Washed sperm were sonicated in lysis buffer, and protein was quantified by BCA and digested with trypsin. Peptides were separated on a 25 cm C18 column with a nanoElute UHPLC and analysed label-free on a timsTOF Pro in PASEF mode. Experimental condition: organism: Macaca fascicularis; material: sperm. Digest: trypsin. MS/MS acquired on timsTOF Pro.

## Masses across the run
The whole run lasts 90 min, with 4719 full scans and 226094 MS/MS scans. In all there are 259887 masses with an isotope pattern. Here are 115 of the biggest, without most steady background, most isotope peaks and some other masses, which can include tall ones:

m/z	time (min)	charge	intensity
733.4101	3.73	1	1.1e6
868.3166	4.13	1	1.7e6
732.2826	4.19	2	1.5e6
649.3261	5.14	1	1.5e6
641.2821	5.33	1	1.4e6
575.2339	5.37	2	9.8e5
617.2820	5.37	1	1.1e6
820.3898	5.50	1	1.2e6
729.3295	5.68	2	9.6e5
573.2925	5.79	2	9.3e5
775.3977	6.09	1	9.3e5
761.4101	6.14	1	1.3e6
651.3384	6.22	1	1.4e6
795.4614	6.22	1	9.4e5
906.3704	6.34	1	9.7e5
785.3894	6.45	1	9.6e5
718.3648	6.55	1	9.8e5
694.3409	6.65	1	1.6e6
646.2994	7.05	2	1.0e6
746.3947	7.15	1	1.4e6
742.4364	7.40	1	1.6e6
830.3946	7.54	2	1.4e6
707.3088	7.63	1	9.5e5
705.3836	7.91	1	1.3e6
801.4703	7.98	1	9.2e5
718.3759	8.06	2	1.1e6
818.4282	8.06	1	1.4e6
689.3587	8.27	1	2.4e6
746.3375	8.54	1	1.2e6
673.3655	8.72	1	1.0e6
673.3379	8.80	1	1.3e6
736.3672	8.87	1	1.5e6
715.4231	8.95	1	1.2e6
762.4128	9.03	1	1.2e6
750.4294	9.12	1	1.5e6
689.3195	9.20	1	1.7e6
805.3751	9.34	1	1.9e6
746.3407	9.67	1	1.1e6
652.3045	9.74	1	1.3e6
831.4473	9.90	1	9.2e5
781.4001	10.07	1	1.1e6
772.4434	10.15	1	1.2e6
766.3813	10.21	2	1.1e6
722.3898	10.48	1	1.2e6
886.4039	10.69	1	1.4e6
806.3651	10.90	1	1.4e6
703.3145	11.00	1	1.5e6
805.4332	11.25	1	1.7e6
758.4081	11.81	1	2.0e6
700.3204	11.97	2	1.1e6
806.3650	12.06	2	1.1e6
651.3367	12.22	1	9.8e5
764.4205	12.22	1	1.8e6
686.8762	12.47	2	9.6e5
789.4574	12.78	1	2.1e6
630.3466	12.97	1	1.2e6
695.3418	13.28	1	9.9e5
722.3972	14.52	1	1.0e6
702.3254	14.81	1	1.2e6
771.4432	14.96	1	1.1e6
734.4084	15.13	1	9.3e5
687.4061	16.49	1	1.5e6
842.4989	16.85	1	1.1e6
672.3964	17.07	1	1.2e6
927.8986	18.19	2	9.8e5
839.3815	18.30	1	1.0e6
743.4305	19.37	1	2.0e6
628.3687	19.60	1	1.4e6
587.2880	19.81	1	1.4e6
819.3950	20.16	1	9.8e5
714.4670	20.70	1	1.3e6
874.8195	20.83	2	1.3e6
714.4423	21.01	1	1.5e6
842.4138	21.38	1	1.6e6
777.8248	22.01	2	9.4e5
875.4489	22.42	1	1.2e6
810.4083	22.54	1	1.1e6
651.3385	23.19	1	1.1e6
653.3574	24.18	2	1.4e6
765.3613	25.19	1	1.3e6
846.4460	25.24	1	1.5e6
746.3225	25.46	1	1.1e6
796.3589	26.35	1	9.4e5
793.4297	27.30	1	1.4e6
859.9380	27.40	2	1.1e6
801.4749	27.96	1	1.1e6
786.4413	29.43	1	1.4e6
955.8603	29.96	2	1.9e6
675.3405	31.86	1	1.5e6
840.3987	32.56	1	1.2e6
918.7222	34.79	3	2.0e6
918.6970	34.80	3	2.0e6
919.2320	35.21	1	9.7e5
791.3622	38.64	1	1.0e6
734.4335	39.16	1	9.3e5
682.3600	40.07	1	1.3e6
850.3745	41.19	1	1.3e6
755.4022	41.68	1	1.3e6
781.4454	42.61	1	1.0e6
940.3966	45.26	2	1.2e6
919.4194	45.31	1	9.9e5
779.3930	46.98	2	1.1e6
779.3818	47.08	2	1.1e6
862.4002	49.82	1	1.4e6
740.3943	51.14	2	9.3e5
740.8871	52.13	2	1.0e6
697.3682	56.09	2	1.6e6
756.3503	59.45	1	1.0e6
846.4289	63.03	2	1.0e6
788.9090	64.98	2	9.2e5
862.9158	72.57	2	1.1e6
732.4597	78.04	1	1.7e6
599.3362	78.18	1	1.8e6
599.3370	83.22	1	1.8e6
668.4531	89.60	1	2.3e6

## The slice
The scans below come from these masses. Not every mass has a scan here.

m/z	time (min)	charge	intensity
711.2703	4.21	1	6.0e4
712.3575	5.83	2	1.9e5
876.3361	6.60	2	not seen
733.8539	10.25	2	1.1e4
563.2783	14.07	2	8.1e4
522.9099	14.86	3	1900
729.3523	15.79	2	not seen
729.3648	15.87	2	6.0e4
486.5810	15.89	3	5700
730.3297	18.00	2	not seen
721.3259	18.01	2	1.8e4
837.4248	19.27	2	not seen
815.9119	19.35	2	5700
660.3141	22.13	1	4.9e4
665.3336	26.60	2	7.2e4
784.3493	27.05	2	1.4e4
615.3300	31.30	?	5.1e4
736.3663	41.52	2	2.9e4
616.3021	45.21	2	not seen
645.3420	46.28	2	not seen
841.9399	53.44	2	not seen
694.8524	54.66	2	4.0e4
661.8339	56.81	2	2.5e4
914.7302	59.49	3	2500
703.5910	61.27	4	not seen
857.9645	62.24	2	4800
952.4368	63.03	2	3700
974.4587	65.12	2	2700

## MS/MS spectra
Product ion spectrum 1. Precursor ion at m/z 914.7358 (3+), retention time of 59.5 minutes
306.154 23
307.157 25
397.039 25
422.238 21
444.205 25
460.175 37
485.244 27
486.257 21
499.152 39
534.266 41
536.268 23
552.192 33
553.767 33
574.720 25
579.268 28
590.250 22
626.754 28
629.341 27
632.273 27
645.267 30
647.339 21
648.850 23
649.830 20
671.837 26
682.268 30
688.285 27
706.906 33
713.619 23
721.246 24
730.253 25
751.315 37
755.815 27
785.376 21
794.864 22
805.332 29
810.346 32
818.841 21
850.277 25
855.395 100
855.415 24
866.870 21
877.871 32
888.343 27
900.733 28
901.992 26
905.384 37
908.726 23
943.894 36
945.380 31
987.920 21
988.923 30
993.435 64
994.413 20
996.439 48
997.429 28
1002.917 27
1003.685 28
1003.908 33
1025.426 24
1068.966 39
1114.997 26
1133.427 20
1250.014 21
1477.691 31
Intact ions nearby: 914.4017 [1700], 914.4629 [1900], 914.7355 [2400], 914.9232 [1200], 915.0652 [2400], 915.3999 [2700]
Possible identities:
- VGTADYGSPSDQSDQQLDC(cam)ALDLMR, probability 90%
Ions assigned:
- y2, 306.154
- b5, 444.205
- y4, 534.266
- y9^2, 553.767
- y5-18, 629.341
- y5, 647.339
- b8, 751.315
- precursor-18^3, 908.726
- y17-17^2, 987.920
- y8, 993.435
- y17^2, 996.439
- y12, 1477.691

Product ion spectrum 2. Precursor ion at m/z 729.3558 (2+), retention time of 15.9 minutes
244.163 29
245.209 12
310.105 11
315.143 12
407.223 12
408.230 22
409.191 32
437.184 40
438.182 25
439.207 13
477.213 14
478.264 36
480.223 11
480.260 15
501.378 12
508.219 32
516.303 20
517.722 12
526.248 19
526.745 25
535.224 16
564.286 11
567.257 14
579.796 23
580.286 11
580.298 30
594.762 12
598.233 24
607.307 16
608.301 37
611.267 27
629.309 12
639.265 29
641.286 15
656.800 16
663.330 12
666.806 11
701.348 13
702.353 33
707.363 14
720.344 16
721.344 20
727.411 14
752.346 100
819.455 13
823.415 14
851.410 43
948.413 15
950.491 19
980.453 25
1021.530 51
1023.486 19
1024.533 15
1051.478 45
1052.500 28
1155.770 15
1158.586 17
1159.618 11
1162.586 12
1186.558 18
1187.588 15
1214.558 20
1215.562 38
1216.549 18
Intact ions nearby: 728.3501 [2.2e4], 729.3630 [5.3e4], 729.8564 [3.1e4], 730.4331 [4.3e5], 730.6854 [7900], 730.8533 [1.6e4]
Possible identities:
- GGQGHAMIVEAYPK, probability 99%
Ions assigned:
- y2, 244.163
- y3, 407.223
- a5, 409.191
- b5, 437.184
- y4, 478.264
- a6, 480.223
- b6, 508.219
- b11^2, 526.248
- b11^2 isotope, 526.745
- y10^2, 579.796
- y10^2 isotope, 580.298
- y5, 607.307
- y11^2, 608.301
- a7, 611.267
- b7, 639.265
- y12-18^2, 663.330
- precursor-18^2, 720.344
- b8, 752.346
- y7, 819.455
- a9, 823.415
- b9, 851.410
- y8, 950.491
- b10, 980.453
- y9, 1021.530
- b11, 1051.478
- y10, 1158.586
- a12, 1186.558
- b12, 1214.558

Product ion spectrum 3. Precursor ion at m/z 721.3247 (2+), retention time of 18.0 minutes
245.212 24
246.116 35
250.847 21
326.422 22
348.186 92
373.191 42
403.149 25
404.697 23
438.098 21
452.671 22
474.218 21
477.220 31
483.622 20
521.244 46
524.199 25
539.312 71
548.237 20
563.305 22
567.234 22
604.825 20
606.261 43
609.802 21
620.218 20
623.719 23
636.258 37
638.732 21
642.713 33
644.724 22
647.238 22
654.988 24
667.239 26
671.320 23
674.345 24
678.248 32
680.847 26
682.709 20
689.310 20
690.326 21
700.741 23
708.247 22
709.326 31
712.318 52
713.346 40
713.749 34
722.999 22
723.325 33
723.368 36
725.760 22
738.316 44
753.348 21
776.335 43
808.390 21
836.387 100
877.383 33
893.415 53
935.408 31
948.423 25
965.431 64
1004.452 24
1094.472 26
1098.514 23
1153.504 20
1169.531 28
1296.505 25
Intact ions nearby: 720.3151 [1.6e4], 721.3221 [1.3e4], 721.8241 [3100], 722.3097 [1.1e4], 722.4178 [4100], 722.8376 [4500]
Possible identities: unknown

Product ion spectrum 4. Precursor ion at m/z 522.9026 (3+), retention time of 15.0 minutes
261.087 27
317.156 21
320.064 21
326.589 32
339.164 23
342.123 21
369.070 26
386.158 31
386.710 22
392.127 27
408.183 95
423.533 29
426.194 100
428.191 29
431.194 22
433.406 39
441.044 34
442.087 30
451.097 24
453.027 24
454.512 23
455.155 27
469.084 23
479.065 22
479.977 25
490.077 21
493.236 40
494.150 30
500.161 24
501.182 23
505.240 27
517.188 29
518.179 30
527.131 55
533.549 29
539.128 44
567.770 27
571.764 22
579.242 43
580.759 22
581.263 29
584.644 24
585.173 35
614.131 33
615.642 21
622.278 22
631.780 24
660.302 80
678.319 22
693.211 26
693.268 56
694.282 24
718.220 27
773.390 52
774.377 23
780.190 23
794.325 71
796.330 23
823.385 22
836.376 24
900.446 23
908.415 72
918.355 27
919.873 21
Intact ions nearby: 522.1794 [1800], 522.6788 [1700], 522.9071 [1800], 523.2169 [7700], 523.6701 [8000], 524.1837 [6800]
Possible identities: unidentified

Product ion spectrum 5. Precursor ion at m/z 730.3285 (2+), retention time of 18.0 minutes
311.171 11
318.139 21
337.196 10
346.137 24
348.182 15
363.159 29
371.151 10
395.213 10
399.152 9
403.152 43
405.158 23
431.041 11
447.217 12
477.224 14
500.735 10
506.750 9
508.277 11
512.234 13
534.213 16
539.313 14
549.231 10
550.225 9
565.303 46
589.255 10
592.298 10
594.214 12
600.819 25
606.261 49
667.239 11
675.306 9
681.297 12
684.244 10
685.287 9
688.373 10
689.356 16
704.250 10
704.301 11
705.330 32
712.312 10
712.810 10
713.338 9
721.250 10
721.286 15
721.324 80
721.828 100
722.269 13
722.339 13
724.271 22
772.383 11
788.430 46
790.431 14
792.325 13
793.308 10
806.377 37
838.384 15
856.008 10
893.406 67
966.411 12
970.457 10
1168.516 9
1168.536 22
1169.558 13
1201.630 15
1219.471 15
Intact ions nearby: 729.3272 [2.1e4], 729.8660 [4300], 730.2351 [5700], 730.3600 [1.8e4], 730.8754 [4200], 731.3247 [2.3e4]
Possible identities:
- QYAGFSTVEESNK, probability 99%
Ions assigned:
- b3-17, 346.137
- y3, 348.182
- b3, 363.159
- b4-17, 403.152
- y4, 477.224
- b5-17, 550.225
- y5, 606.261
- y6, 705.330
- precursor-18^2, 721.324
- precursor-18^2 isotope, 721.828
- y7, 806.377
- y8, 893.406
- b9-17, 966.411
- y11, 1168.536

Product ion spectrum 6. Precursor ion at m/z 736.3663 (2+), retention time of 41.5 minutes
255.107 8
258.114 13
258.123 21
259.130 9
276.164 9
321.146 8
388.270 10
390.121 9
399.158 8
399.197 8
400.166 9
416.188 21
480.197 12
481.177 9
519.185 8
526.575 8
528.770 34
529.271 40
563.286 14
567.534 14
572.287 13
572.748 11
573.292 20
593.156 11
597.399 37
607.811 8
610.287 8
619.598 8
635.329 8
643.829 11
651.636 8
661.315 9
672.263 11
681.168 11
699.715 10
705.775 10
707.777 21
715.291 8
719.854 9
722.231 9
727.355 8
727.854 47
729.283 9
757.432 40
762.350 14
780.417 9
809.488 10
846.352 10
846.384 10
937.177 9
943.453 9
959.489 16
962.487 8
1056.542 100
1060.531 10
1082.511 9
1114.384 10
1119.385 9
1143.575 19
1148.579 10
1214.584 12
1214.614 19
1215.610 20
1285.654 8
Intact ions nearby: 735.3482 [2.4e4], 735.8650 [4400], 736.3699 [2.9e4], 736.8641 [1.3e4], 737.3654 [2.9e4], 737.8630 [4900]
Possible identities:
- WAASPSDC(cam)PLVLR, probability 99%
Ions assigned:
- b2, 258.123
- b4, 416.188
- y9^2, 528.770
- y9^2 isotope, 529.271
- y10-18^2, 563.286
- y10^2, 572.287
- y5, 597.399
- y11^2, 607.811
- b7, 715.291
- precursor-18^2, 727.355
- precursor-17^2, 727.854
- y6, 757.432
- y8, 959.489
- y9, 1056.542
- y10, 1143.575
- y11, 1214.614
- y11 isotope, 1215.610
- y12, 1285.654

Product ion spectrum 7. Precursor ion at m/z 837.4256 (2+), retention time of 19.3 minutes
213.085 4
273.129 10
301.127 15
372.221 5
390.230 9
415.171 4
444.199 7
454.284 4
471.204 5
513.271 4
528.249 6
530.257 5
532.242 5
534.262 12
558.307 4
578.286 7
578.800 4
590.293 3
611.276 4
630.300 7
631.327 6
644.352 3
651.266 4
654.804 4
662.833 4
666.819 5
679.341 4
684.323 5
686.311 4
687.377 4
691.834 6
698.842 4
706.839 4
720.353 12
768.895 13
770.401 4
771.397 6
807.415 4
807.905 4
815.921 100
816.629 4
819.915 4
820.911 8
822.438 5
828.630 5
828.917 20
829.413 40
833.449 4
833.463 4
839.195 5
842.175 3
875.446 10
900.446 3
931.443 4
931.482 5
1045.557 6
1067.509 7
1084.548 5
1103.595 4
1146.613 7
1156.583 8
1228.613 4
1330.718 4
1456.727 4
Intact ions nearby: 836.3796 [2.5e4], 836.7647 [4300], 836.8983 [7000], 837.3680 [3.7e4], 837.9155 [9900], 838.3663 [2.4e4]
Possible identities:
- HYGGLTGLNK(carb)AETAAK, probability 80%
Ions assigned:
- a2, 273.129
- b2, 301.127
- y4-18, 372.221
- y4, 390.230
- b4, 415.171
- b5, 528.249
- b10-17^2, 534.262
- b11^2, 578.286
- b13-18^2, 684.323
- b7, 686.311
- y14^2, 687.377
- b14-17^2, 720.353
- y15^2, 768.895
- precursor-17^2, 828.917
- y8, 875.446
- y10, 1045.557
- b10-17, 1067.509
- b10, 1084.548
- y11, 1146.613
- b14, 1456.727

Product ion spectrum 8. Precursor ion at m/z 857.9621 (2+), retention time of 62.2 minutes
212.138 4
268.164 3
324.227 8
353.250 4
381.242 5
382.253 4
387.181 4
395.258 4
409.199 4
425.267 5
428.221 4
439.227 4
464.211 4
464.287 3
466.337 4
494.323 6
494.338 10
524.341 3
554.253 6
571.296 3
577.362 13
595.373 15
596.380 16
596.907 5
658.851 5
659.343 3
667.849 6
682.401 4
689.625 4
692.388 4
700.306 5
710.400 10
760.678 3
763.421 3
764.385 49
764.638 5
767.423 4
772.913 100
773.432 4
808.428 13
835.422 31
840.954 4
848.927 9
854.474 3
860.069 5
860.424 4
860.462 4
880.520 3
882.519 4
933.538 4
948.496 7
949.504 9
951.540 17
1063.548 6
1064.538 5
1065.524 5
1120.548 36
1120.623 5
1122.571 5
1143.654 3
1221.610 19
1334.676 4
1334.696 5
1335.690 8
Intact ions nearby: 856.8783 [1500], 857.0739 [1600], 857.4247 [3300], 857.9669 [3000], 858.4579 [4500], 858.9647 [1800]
Possible identities:
- VAPILTGDLAPLDTYR, probability 99%
Ions assigned:
- b3, 268.164
- internal-PIL, 324.227
- a4, 353.250
- b4, 381.242
- y3, 439.227
- a5, 466.337
- b5, 494.338
- y4, 554.253
- b6-18, 577.362
- b6, 595.373
- y12-18^2, 658.851
- y12-17^2, 659.343
- y12^2, 667.849
- y6, 764.385
- b8, 767.423
- y14^2, 772.913
- y15^2, 808.428
- y7, 835.422
- b9, 880.520
- b10-18, 933.538
- y8, 948.496
- y8 isotope, 949.504
- b10, 951.540
- y9, 1063.548
- y10, 1120.548
- b12-18, 1143.654
- y11, 1221.610
- y12, 1334.696

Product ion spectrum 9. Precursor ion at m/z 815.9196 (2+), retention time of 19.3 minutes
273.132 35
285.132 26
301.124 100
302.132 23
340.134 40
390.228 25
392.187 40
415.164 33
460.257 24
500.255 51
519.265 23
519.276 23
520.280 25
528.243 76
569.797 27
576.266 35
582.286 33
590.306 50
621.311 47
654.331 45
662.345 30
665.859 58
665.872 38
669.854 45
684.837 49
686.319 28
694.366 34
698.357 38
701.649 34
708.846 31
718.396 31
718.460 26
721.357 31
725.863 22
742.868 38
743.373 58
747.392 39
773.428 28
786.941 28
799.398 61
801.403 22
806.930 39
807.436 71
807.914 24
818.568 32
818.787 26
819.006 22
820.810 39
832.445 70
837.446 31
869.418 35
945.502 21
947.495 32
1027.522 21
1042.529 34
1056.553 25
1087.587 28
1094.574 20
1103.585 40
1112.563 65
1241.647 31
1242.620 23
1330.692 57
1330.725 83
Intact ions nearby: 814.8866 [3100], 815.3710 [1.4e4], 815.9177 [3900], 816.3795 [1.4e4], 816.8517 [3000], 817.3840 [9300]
Possible identities:
- HYGGLTGLNKAETAAK, probability 99%
Ions assigned:
- a2, 273.132
- b2, 301.124
- internal-AET, 302.132
- b3-18, 340.134
- y4, 390.228
- b4, 415.164
- a5, 500.255
- y5, 519.276
- b5, 528.243
- y6, 590.306
- b12^2, 621.311
- y14^2, 665.872
- b7, 686.319
- b14-18^2, 698.357
- y7, 718.396
- b15^2, 742.868
- b15^2 isotope, 743.373
- y15^2, 747.392
- b8, 799.398
- precursor-18^2, 806.930
- precursor-18^2 isotope, 807.436
- y8, 832.445
- b11-18, 1094.574
- y11, 1103.585
- b11, 1112.563
- b12, 1241.647
- y14, 1330.725

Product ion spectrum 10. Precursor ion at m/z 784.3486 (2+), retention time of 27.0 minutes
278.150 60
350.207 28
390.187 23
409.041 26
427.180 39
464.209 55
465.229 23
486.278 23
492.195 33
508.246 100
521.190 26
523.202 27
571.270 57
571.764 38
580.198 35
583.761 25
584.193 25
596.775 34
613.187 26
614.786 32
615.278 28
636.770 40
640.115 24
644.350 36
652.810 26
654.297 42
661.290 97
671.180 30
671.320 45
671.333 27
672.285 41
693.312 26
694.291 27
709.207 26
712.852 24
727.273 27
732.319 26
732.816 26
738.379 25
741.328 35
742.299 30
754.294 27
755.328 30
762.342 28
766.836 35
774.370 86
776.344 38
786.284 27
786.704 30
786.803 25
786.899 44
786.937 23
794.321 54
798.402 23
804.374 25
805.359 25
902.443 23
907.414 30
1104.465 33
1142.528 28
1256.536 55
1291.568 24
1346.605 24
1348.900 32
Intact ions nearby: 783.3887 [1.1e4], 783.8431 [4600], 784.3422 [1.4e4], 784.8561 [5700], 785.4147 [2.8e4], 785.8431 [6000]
Possible identities:
- (pyro)-QDISPHITNDGEMK, probability 99%
Ions assigned:
- y2, 278.150
- b4, 427.180
- y4, 464.209
- y10^2, 571.270
- y11^2, 614.786
- b12-18^2, 636.770
- b6, 661.290
- y12^2, 671.333
- b7, 774.370
- y7, 794.321
- y8, 907.414

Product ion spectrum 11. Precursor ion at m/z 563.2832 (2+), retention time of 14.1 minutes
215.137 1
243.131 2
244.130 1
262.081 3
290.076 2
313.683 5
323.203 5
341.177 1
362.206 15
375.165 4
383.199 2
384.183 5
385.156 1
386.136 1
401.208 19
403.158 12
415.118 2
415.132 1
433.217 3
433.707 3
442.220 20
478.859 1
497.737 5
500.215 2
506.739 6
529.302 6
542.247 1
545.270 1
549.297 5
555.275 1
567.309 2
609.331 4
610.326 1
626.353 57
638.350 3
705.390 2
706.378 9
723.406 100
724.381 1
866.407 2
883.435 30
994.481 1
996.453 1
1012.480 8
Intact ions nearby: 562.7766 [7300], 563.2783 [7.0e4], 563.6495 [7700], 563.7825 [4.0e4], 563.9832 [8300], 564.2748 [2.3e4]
Possible identities:
- LEC(cam)PPKPER, probability 99%
Ions assigned:
- a2, 215.137
- b2, 243.131
- internal-EC(cam)-28, 262.081
- internal-EC(cam), 290.076
- y5^2, 313.683
- internal-PPK, 323.203
- y6^2, 362.206
- a3, 375.165
- y3-18, 383.199
- y3-17, 384.183
- y3, 401.208
- b3, 403.158
- y7-18^2, 433.217
- y7-17^2, 433.707
- y7^2, 442.220
- y8-18^2, 497.737
- b4, 500.215
- y8^2, 506.739
- y4, 529.302
- internal-PPKPE, 549.297
- y5-17, 609.331
- y5, 626.353
- y6-18, 705.390
- y6-17, 706.378
- y6, 723.406
- y7-17, 866.407
- y7, 883.435
- y8, 1012.480

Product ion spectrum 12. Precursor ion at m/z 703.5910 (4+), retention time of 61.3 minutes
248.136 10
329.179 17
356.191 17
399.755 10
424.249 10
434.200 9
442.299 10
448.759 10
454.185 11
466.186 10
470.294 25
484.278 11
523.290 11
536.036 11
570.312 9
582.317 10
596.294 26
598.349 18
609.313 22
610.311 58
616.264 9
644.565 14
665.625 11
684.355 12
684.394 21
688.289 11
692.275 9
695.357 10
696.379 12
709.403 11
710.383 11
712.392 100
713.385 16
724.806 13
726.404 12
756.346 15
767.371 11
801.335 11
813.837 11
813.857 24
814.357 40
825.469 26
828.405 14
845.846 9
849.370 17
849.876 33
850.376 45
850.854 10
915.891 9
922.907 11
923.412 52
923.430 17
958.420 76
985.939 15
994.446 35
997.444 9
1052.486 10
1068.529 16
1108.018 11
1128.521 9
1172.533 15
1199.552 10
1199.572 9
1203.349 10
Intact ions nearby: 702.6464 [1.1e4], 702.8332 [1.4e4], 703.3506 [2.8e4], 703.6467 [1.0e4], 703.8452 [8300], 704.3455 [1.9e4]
Possible identities:
- VLGSLQNLAAFADTFHC(cam)AQGTPMHPK, probability 90%
Ions assigned:
- internal-SLQ, 329.179
- internal-LQN, 356.191
- a5, 442.299
- b5, 470.294
- b6, 598.349
- y5, 609.313
- a7, 684.394
- b7-17, 695.357
- b7, 712.392
- y13^2, 756.346
- y7, 767.371
- y14^2, 813.857
- y14^2 isotope, 814.357
- b8, 825.469
- y15^2, 849.370
- y15^2 isotope, 849.876
- y15^2 2nd isotope, 850.376
- y16^2, 922.907
- y17^2, 958.420

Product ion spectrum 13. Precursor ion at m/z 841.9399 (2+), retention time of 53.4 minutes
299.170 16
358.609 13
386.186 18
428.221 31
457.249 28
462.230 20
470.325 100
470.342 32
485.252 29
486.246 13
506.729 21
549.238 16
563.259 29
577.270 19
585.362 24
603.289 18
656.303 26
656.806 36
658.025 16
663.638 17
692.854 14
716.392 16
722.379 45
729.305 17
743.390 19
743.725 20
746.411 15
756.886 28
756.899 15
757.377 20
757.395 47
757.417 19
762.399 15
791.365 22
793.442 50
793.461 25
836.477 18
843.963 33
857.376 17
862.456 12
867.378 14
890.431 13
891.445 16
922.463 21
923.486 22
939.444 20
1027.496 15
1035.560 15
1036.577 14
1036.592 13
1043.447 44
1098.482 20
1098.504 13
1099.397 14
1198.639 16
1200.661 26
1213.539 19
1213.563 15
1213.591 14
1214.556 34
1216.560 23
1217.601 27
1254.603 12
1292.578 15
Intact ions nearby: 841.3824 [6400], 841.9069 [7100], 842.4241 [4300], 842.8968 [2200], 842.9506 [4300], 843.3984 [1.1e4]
Possible identities:
- AVAGWYLEHADPLLK, probability 99%
Ions assigned:
- b4, 299.170
- y4, 470.342
- b5, 485.252
- y5, 585.362
- y11^2, 692.854
- b7-18, 743.390
- y13^2, 756.899
- y7, 793.461
- b8, 890.431
- b9, 1027.496
- y10, 1198.639
- b11, 1213.563

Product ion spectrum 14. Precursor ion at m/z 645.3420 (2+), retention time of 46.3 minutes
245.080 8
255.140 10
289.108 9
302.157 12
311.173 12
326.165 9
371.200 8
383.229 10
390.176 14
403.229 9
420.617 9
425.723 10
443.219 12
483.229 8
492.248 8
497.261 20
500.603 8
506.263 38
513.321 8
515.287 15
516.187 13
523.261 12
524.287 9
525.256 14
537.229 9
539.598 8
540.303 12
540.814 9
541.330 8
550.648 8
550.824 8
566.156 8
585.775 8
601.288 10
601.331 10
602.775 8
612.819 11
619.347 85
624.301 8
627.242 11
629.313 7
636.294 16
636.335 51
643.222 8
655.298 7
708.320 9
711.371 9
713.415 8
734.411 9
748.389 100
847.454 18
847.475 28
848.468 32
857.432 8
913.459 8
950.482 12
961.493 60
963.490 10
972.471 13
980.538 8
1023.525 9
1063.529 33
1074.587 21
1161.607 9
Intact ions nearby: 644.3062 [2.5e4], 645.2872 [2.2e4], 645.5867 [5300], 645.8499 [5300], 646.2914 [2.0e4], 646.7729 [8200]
Possible identities:
- QSLNVELSFPR, probability 99%
Ions assigned:
- y2-17, 255.140
- b3-18, 311.173
- b4, 443.219
- y4, 506.263
- b5-18, 524.287
- b5-17, 525.256
- y5-18, 601.331
- y5, 619.347
- precursor-18^2, 636.335
- y6, 748.389
- y7, 847.454
- y8, 961.493
- y9, 1074.587
- y10, 1161.607

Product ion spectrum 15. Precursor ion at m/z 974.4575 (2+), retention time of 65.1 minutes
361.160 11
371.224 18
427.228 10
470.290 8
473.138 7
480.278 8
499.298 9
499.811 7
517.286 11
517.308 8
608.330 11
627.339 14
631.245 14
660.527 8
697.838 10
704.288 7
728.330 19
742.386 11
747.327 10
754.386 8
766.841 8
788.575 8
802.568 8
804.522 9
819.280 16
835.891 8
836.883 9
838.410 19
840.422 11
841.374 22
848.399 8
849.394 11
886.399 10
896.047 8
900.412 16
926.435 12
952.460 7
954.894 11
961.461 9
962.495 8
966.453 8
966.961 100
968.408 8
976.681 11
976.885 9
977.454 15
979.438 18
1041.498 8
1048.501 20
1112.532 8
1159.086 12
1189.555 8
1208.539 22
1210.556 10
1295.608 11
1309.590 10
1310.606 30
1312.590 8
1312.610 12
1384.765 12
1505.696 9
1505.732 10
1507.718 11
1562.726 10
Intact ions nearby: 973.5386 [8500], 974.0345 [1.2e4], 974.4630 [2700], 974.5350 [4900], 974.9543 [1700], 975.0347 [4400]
Possible identities:
- LGDIVQNC(cam)SLEDSQIEK, probability 80%
Ions assigned:
- y3-18, 371.224
- b5-18, 480.278
- y4, 517.308
- b6-18, 608.330
- y13-17^2, 766.841
- y7, 848.399
- b8, 900.412
- y8, 961.461
- y9, 1048.501
- y10, 1208.539

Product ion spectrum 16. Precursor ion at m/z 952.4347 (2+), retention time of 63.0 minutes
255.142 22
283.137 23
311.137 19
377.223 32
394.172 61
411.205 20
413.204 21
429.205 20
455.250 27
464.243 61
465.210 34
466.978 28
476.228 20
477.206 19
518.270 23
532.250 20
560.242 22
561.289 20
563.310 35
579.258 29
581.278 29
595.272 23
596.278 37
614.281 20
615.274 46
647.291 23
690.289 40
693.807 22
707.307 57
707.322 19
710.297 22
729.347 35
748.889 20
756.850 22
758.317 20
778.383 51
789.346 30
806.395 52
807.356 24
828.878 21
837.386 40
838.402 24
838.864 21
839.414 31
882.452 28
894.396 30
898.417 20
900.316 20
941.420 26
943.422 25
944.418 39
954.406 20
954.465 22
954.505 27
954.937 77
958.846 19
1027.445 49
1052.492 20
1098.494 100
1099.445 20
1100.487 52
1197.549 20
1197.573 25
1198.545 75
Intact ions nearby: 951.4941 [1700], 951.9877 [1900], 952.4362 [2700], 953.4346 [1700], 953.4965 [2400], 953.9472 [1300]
Possible identities:
- MVYANQVASDMMVSVMK, probability 99%
Ions assigned:
- y3, 377.223
- b3, 394.172
- b4, 465.210
- internal-YANQ, 477.206
- b5, 579.258
- b6-17, 690.289
- b6, 707.322
- b7-17, 789.346
- b7, 806.395
- y15-17^2, 828.878
- y15^2, 837.386
- precursor-18^2, 943.422
- y9, 1027.445
- y10, 1098.494
- y11, 1197.573

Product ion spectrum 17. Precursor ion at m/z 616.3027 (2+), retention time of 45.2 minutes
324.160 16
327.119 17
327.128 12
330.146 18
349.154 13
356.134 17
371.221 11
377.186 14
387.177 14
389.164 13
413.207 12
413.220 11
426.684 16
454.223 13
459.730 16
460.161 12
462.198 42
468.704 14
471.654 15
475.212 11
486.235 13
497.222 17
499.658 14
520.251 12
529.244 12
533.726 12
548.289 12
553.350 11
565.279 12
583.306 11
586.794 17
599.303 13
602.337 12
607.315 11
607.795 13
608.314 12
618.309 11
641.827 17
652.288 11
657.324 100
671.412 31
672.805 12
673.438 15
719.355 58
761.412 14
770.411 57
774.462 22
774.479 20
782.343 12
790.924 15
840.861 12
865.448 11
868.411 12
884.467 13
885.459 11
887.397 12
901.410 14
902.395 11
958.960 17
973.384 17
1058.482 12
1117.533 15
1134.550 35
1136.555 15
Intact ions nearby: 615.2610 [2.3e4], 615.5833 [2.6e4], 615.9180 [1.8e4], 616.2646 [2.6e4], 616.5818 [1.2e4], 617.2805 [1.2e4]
Possible identities:
- PSYNIPFHEK, probability 98%
Ions assigned:
- b3-18, 330.146
- y3, 413.220
- b4, 462.198
- precursor-18^2, 607.315
- precursor-17^2, 607.795
- y5, 657.324
- y6, 770.411
- y7, 884.467
- y9-17, 1117.533
- y9, 1134.550

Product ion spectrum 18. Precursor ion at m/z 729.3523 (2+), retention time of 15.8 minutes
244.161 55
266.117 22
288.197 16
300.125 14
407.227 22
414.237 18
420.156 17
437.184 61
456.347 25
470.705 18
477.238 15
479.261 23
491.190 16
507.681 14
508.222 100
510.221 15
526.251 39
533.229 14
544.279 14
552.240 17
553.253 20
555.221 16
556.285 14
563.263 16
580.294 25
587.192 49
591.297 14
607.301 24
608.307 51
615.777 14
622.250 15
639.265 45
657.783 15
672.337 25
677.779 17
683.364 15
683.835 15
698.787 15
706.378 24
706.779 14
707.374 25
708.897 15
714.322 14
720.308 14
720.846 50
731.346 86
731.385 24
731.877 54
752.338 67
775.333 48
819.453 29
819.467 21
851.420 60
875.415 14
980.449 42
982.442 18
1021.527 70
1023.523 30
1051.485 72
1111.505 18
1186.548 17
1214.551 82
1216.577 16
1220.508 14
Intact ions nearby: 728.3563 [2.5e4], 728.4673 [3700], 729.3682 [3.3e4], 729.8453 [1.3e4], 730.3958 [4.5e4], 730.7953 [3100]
The same precursor as scan 2 and at about the same time. Shared peaks include that scan's b11^2, b12, y2, y3, y5, y7, y9 and y11^2.
Possible identities:
- GGQGHAMIVEAYPK, probability 99%
Ions assigned:
- y2, 244.161
- b4, 300.125
- y3, 407.227
- b5-17, 420.156
- b5, 437.184
- b6-17, 491.190
- b6, 508.222
- b11^2, 526.251
- y5, 607.301
- y11^2, 608.307
- b7-17, 622.250
- b7, 639.265
- y12^2, 672.337
- y6, 706.378
- precursor-17^2, 720.846
- b8, 752.338
- y7, 819.467
- b9, 851.420
- b10, 980.449
- y9, 1021.527
- b11, 1051.485
- a12, 1186.548
- b12, 1214.551

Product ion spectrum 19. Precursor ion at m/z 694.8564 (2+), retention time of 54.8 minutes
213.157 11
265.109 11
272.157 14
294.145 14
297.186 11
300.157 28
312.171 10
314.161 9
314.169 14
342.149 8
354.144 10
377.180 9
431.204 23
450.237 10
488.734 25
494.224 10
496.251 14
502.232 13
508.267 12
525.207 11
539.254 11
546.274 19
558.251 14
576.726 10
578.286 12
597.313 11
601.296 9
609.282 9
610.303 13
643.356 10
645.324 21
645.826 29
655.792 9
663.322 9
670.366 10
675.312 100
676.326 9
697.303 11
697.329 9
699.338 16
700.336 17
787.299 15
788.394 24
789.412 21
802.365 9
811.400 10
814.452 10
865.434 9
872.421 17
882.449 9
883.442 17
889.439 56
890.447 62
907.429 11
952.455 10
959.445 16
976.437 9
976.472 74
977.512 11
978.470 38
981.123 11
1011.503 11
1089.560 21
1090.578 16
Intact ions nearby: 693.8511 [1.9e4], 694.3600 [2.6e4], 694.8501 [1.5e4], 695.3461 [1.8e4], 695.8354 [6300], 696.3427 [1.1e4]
Possible identities:
- VAELSTIEFSHR, probability 99%
Ions assigned:
- a3, 272.157
- b3, 300.157
- y2, 312.171
- internal-AEL, 314.169
- y8^2, 488.734
- y4, 546.274
- y10-17^2, 601.296
- y11^2, 645.324
- y11^2 isotope, 645.826
- y5, 675.312
- y6, 788.394
- y7-17, 872.421
- y7, 889.439
- y7 isotope, 890.447
- y8-17, 959.445
- y8, 976.472
- y9, 1089.560

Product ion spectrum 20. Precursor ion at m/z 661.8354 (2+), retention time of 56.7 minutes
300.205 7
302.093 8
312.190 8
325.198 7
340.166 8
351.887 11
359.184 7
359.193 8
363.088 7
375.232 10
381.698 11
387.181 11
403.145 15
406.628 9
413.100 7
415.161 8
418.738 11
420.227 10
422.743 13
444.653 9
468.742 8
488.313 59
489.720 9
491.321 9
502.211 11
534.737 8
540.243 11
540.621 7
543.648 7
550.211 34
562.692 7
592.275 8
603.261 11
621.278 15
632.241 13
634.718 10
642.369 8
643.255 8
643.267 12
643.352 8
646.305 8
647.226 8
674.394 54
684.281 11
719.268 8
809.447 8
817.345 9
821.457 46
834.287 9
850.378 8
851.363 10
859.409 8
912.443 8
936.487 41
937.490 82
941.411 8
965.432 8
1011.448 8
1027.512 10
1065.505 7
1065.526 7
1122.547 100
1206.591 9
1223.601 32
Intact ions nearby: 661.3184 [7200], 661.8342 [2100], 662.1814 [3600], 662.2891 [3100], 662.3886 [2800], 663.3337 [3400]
Possible identities:
- VTGEDFWILSR, probability 99%
Ions assigned:
- internal-GED, 302.093
- y3, 375.232
- b4, 387.181
- internal-TGED, 403.145
- y7^2, 468.742
- y4, 488.313
- b5, 502.211
- y5, 674.394
- b7-18, 817.345
- y6, 821.457
- y7, 936.487
- y8, 1065.526
- y9, 1122.547
- y10, 1223.601

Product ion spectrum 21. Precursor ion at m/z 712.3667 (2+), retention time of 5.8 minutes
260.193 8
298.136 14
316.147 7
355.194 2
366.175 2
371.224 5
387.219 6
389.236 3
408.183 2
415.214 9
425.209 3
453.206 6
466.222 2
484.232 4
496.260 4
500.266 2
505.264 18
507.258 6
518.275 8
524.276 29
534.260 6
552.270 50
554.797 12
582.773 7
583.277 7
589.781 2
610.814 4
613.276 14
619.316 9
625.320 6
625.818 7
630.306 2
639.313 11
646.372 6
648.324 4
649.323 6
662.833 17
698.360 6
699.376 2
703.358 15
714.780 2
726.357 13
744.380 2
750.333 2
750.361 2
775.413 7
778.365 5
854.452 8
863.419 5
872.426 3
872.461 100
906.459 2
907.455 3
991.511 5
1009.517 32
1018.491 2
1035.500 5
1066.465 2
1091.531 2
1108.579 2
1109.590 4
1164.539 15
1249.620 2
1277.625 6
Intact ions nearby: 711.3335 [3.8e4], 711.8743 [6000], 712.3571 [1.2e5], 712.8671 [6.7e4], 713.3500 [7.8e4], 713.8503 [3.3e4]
Possible identities:
- VSEVHPEKEELK, probability 99%
Ions assigned:
- y2, 260.193
- b3-18, 298.136
- b3, 316.147
- internal-PEK, 355.194
- internal-EVH, 366.175
- y3-18, 371.224
- a4, 387.219
- y3, 389.236
- b4, 415.214
- internal-SEVH, 453.206
- internal-PEKE, 484.232
- y8-18^2, 496.260
- y4-18, 500.266
- y8^2, 505.264
- y4, 518.275
- a5, 524.276
- b5-18, 534.260
- b5, 552.270
- y9^2, 554.797
- b10^2, 582.773
- b10^2 isotope, 583.277
- internal-PEKEE, 613.276
- y10^2, 619.316
- b11-18^2, 630.306
- b11^2, 639.313
- y5, 646.372
- b6, 649.323
- y11^2, 662.833
- precursor-18^2, 703.358
- internal-PEKEEL, 726.357
- y6, 775.413
- b7, 778.365
- y7-18, 854.452
- y7, 872.461
- b8, 906.459
- y8-18, 991.511
- y8, 1009.517
- b9, 1035.500
- y9, 1108.579
- b10, 1164.539
- a11, 1249.620
- b11, 1277.625

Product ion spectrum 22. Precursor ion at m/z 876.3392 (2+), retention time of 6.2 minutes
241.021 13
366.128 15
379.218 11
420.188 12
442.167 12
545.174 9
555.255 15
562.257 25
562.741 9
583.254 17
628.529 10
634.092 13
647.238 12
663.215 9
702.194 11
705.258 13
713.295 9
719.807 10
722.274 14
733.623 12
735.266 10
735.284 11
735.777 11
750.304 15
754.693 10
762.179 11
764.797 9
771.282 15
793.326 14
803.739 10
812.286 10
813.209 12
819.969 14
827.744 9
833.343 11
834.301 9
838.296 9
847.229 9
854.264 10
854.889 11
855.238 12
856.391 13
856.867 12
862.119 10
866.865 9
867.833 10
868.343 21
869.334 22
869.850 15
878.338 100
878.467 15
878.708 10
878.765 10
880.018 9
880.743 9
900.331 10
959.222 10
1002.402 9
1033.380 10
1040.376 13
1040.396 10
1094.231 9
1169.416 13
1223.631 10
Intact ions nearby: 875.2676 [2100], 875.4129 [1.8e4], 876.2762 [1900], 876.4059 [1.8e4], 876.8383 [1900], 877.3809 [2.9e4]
Possible identities:
- PNAHYESC(cam)AC(cam)PASC(cam)K, probability 85%
Ions assigned:
- b4, 420.188
- y5, 562.257
- b5, 583.254
- y6-17, 705.258
- y6, 722.274
- y12^2, 735.284
- y7, 793.326
- precursor-17^2, 867.833
- y9, 1040.396
- y10, 1169.416

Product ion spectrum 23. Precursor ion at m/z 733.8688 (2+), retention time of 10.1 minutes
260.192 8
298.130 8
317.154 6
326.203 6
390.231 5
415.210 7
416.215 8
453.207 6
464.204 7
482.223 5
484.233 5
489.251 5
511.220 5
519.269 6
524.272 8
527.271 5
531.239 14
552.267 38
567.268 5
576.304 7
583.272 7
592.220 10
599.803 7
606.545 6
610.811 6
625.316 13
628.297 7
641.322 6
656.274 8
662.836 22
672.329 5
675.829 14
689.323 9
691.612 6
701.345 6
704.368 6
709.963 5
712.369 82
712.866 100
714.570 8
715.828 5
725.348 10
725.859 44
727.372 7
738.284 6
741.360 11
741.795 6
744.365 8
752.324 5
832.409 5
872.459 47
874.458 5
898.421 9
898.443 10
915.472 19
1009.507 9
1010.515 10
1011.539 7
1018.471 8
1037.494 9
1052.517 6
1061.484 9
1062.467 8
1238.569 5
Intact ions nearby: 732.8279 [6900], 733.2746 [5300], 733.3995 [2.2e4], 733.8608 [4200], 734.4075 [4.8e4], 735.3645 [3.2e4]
Possible identities: unassigned

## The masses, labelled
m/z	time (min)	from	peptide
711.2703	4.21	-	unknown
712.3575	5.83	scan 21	VSEVHPEKEELK
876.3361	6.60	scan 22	PNAHYESC(cam)AC(cam)PASC(cam)K
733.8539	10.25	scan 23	unknown
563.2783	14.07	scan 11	LEC(cam)PPKPER
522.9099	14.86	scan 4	unknown
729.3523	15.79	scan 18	GGQGHAMIVEAYPK
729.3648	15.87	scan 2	GGQGHAMIVEAYPK
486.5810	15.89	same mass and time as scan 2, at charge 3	GGQGHAMIVEAYPK
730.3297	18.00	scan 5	QYAGFSTVEESNK
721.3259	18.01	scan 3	unknown
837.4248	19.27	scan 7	HYGGLTGLNK(carb)AETAAK (uncertain)
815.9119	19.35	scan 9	HYGGLTGLNKAETAAK
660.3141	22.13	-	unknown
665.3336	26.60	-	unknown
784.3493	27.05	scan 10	(pyro)-QDISPHITNDGEMK
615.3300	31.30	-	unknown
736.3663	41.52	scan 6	WAASPSDC(cam)PLVLR
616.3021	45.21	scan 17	PSYNIPFHEK
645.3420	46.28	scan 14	QSLNVELSFPR
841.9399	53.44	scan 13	AVAGWYLEHADPLLK
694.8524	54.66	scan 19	VAELSTIEFSHR
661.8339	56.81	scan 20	VTGEDFWILSR
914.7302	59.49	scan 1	VGTADYGSPSDQSDQQLDC(cam)ALDLMR
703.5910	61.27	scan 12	VLGSLQNLAAFADTFHC(cam)AQGTPMHPK
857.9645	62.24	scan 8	VAPILTGDLAPLDTYR
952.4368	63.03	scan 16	MVYANQVASDMMVSVMK
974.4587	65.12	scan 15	LGDIVQNC(cam)SLEDSQIEK (uncertain)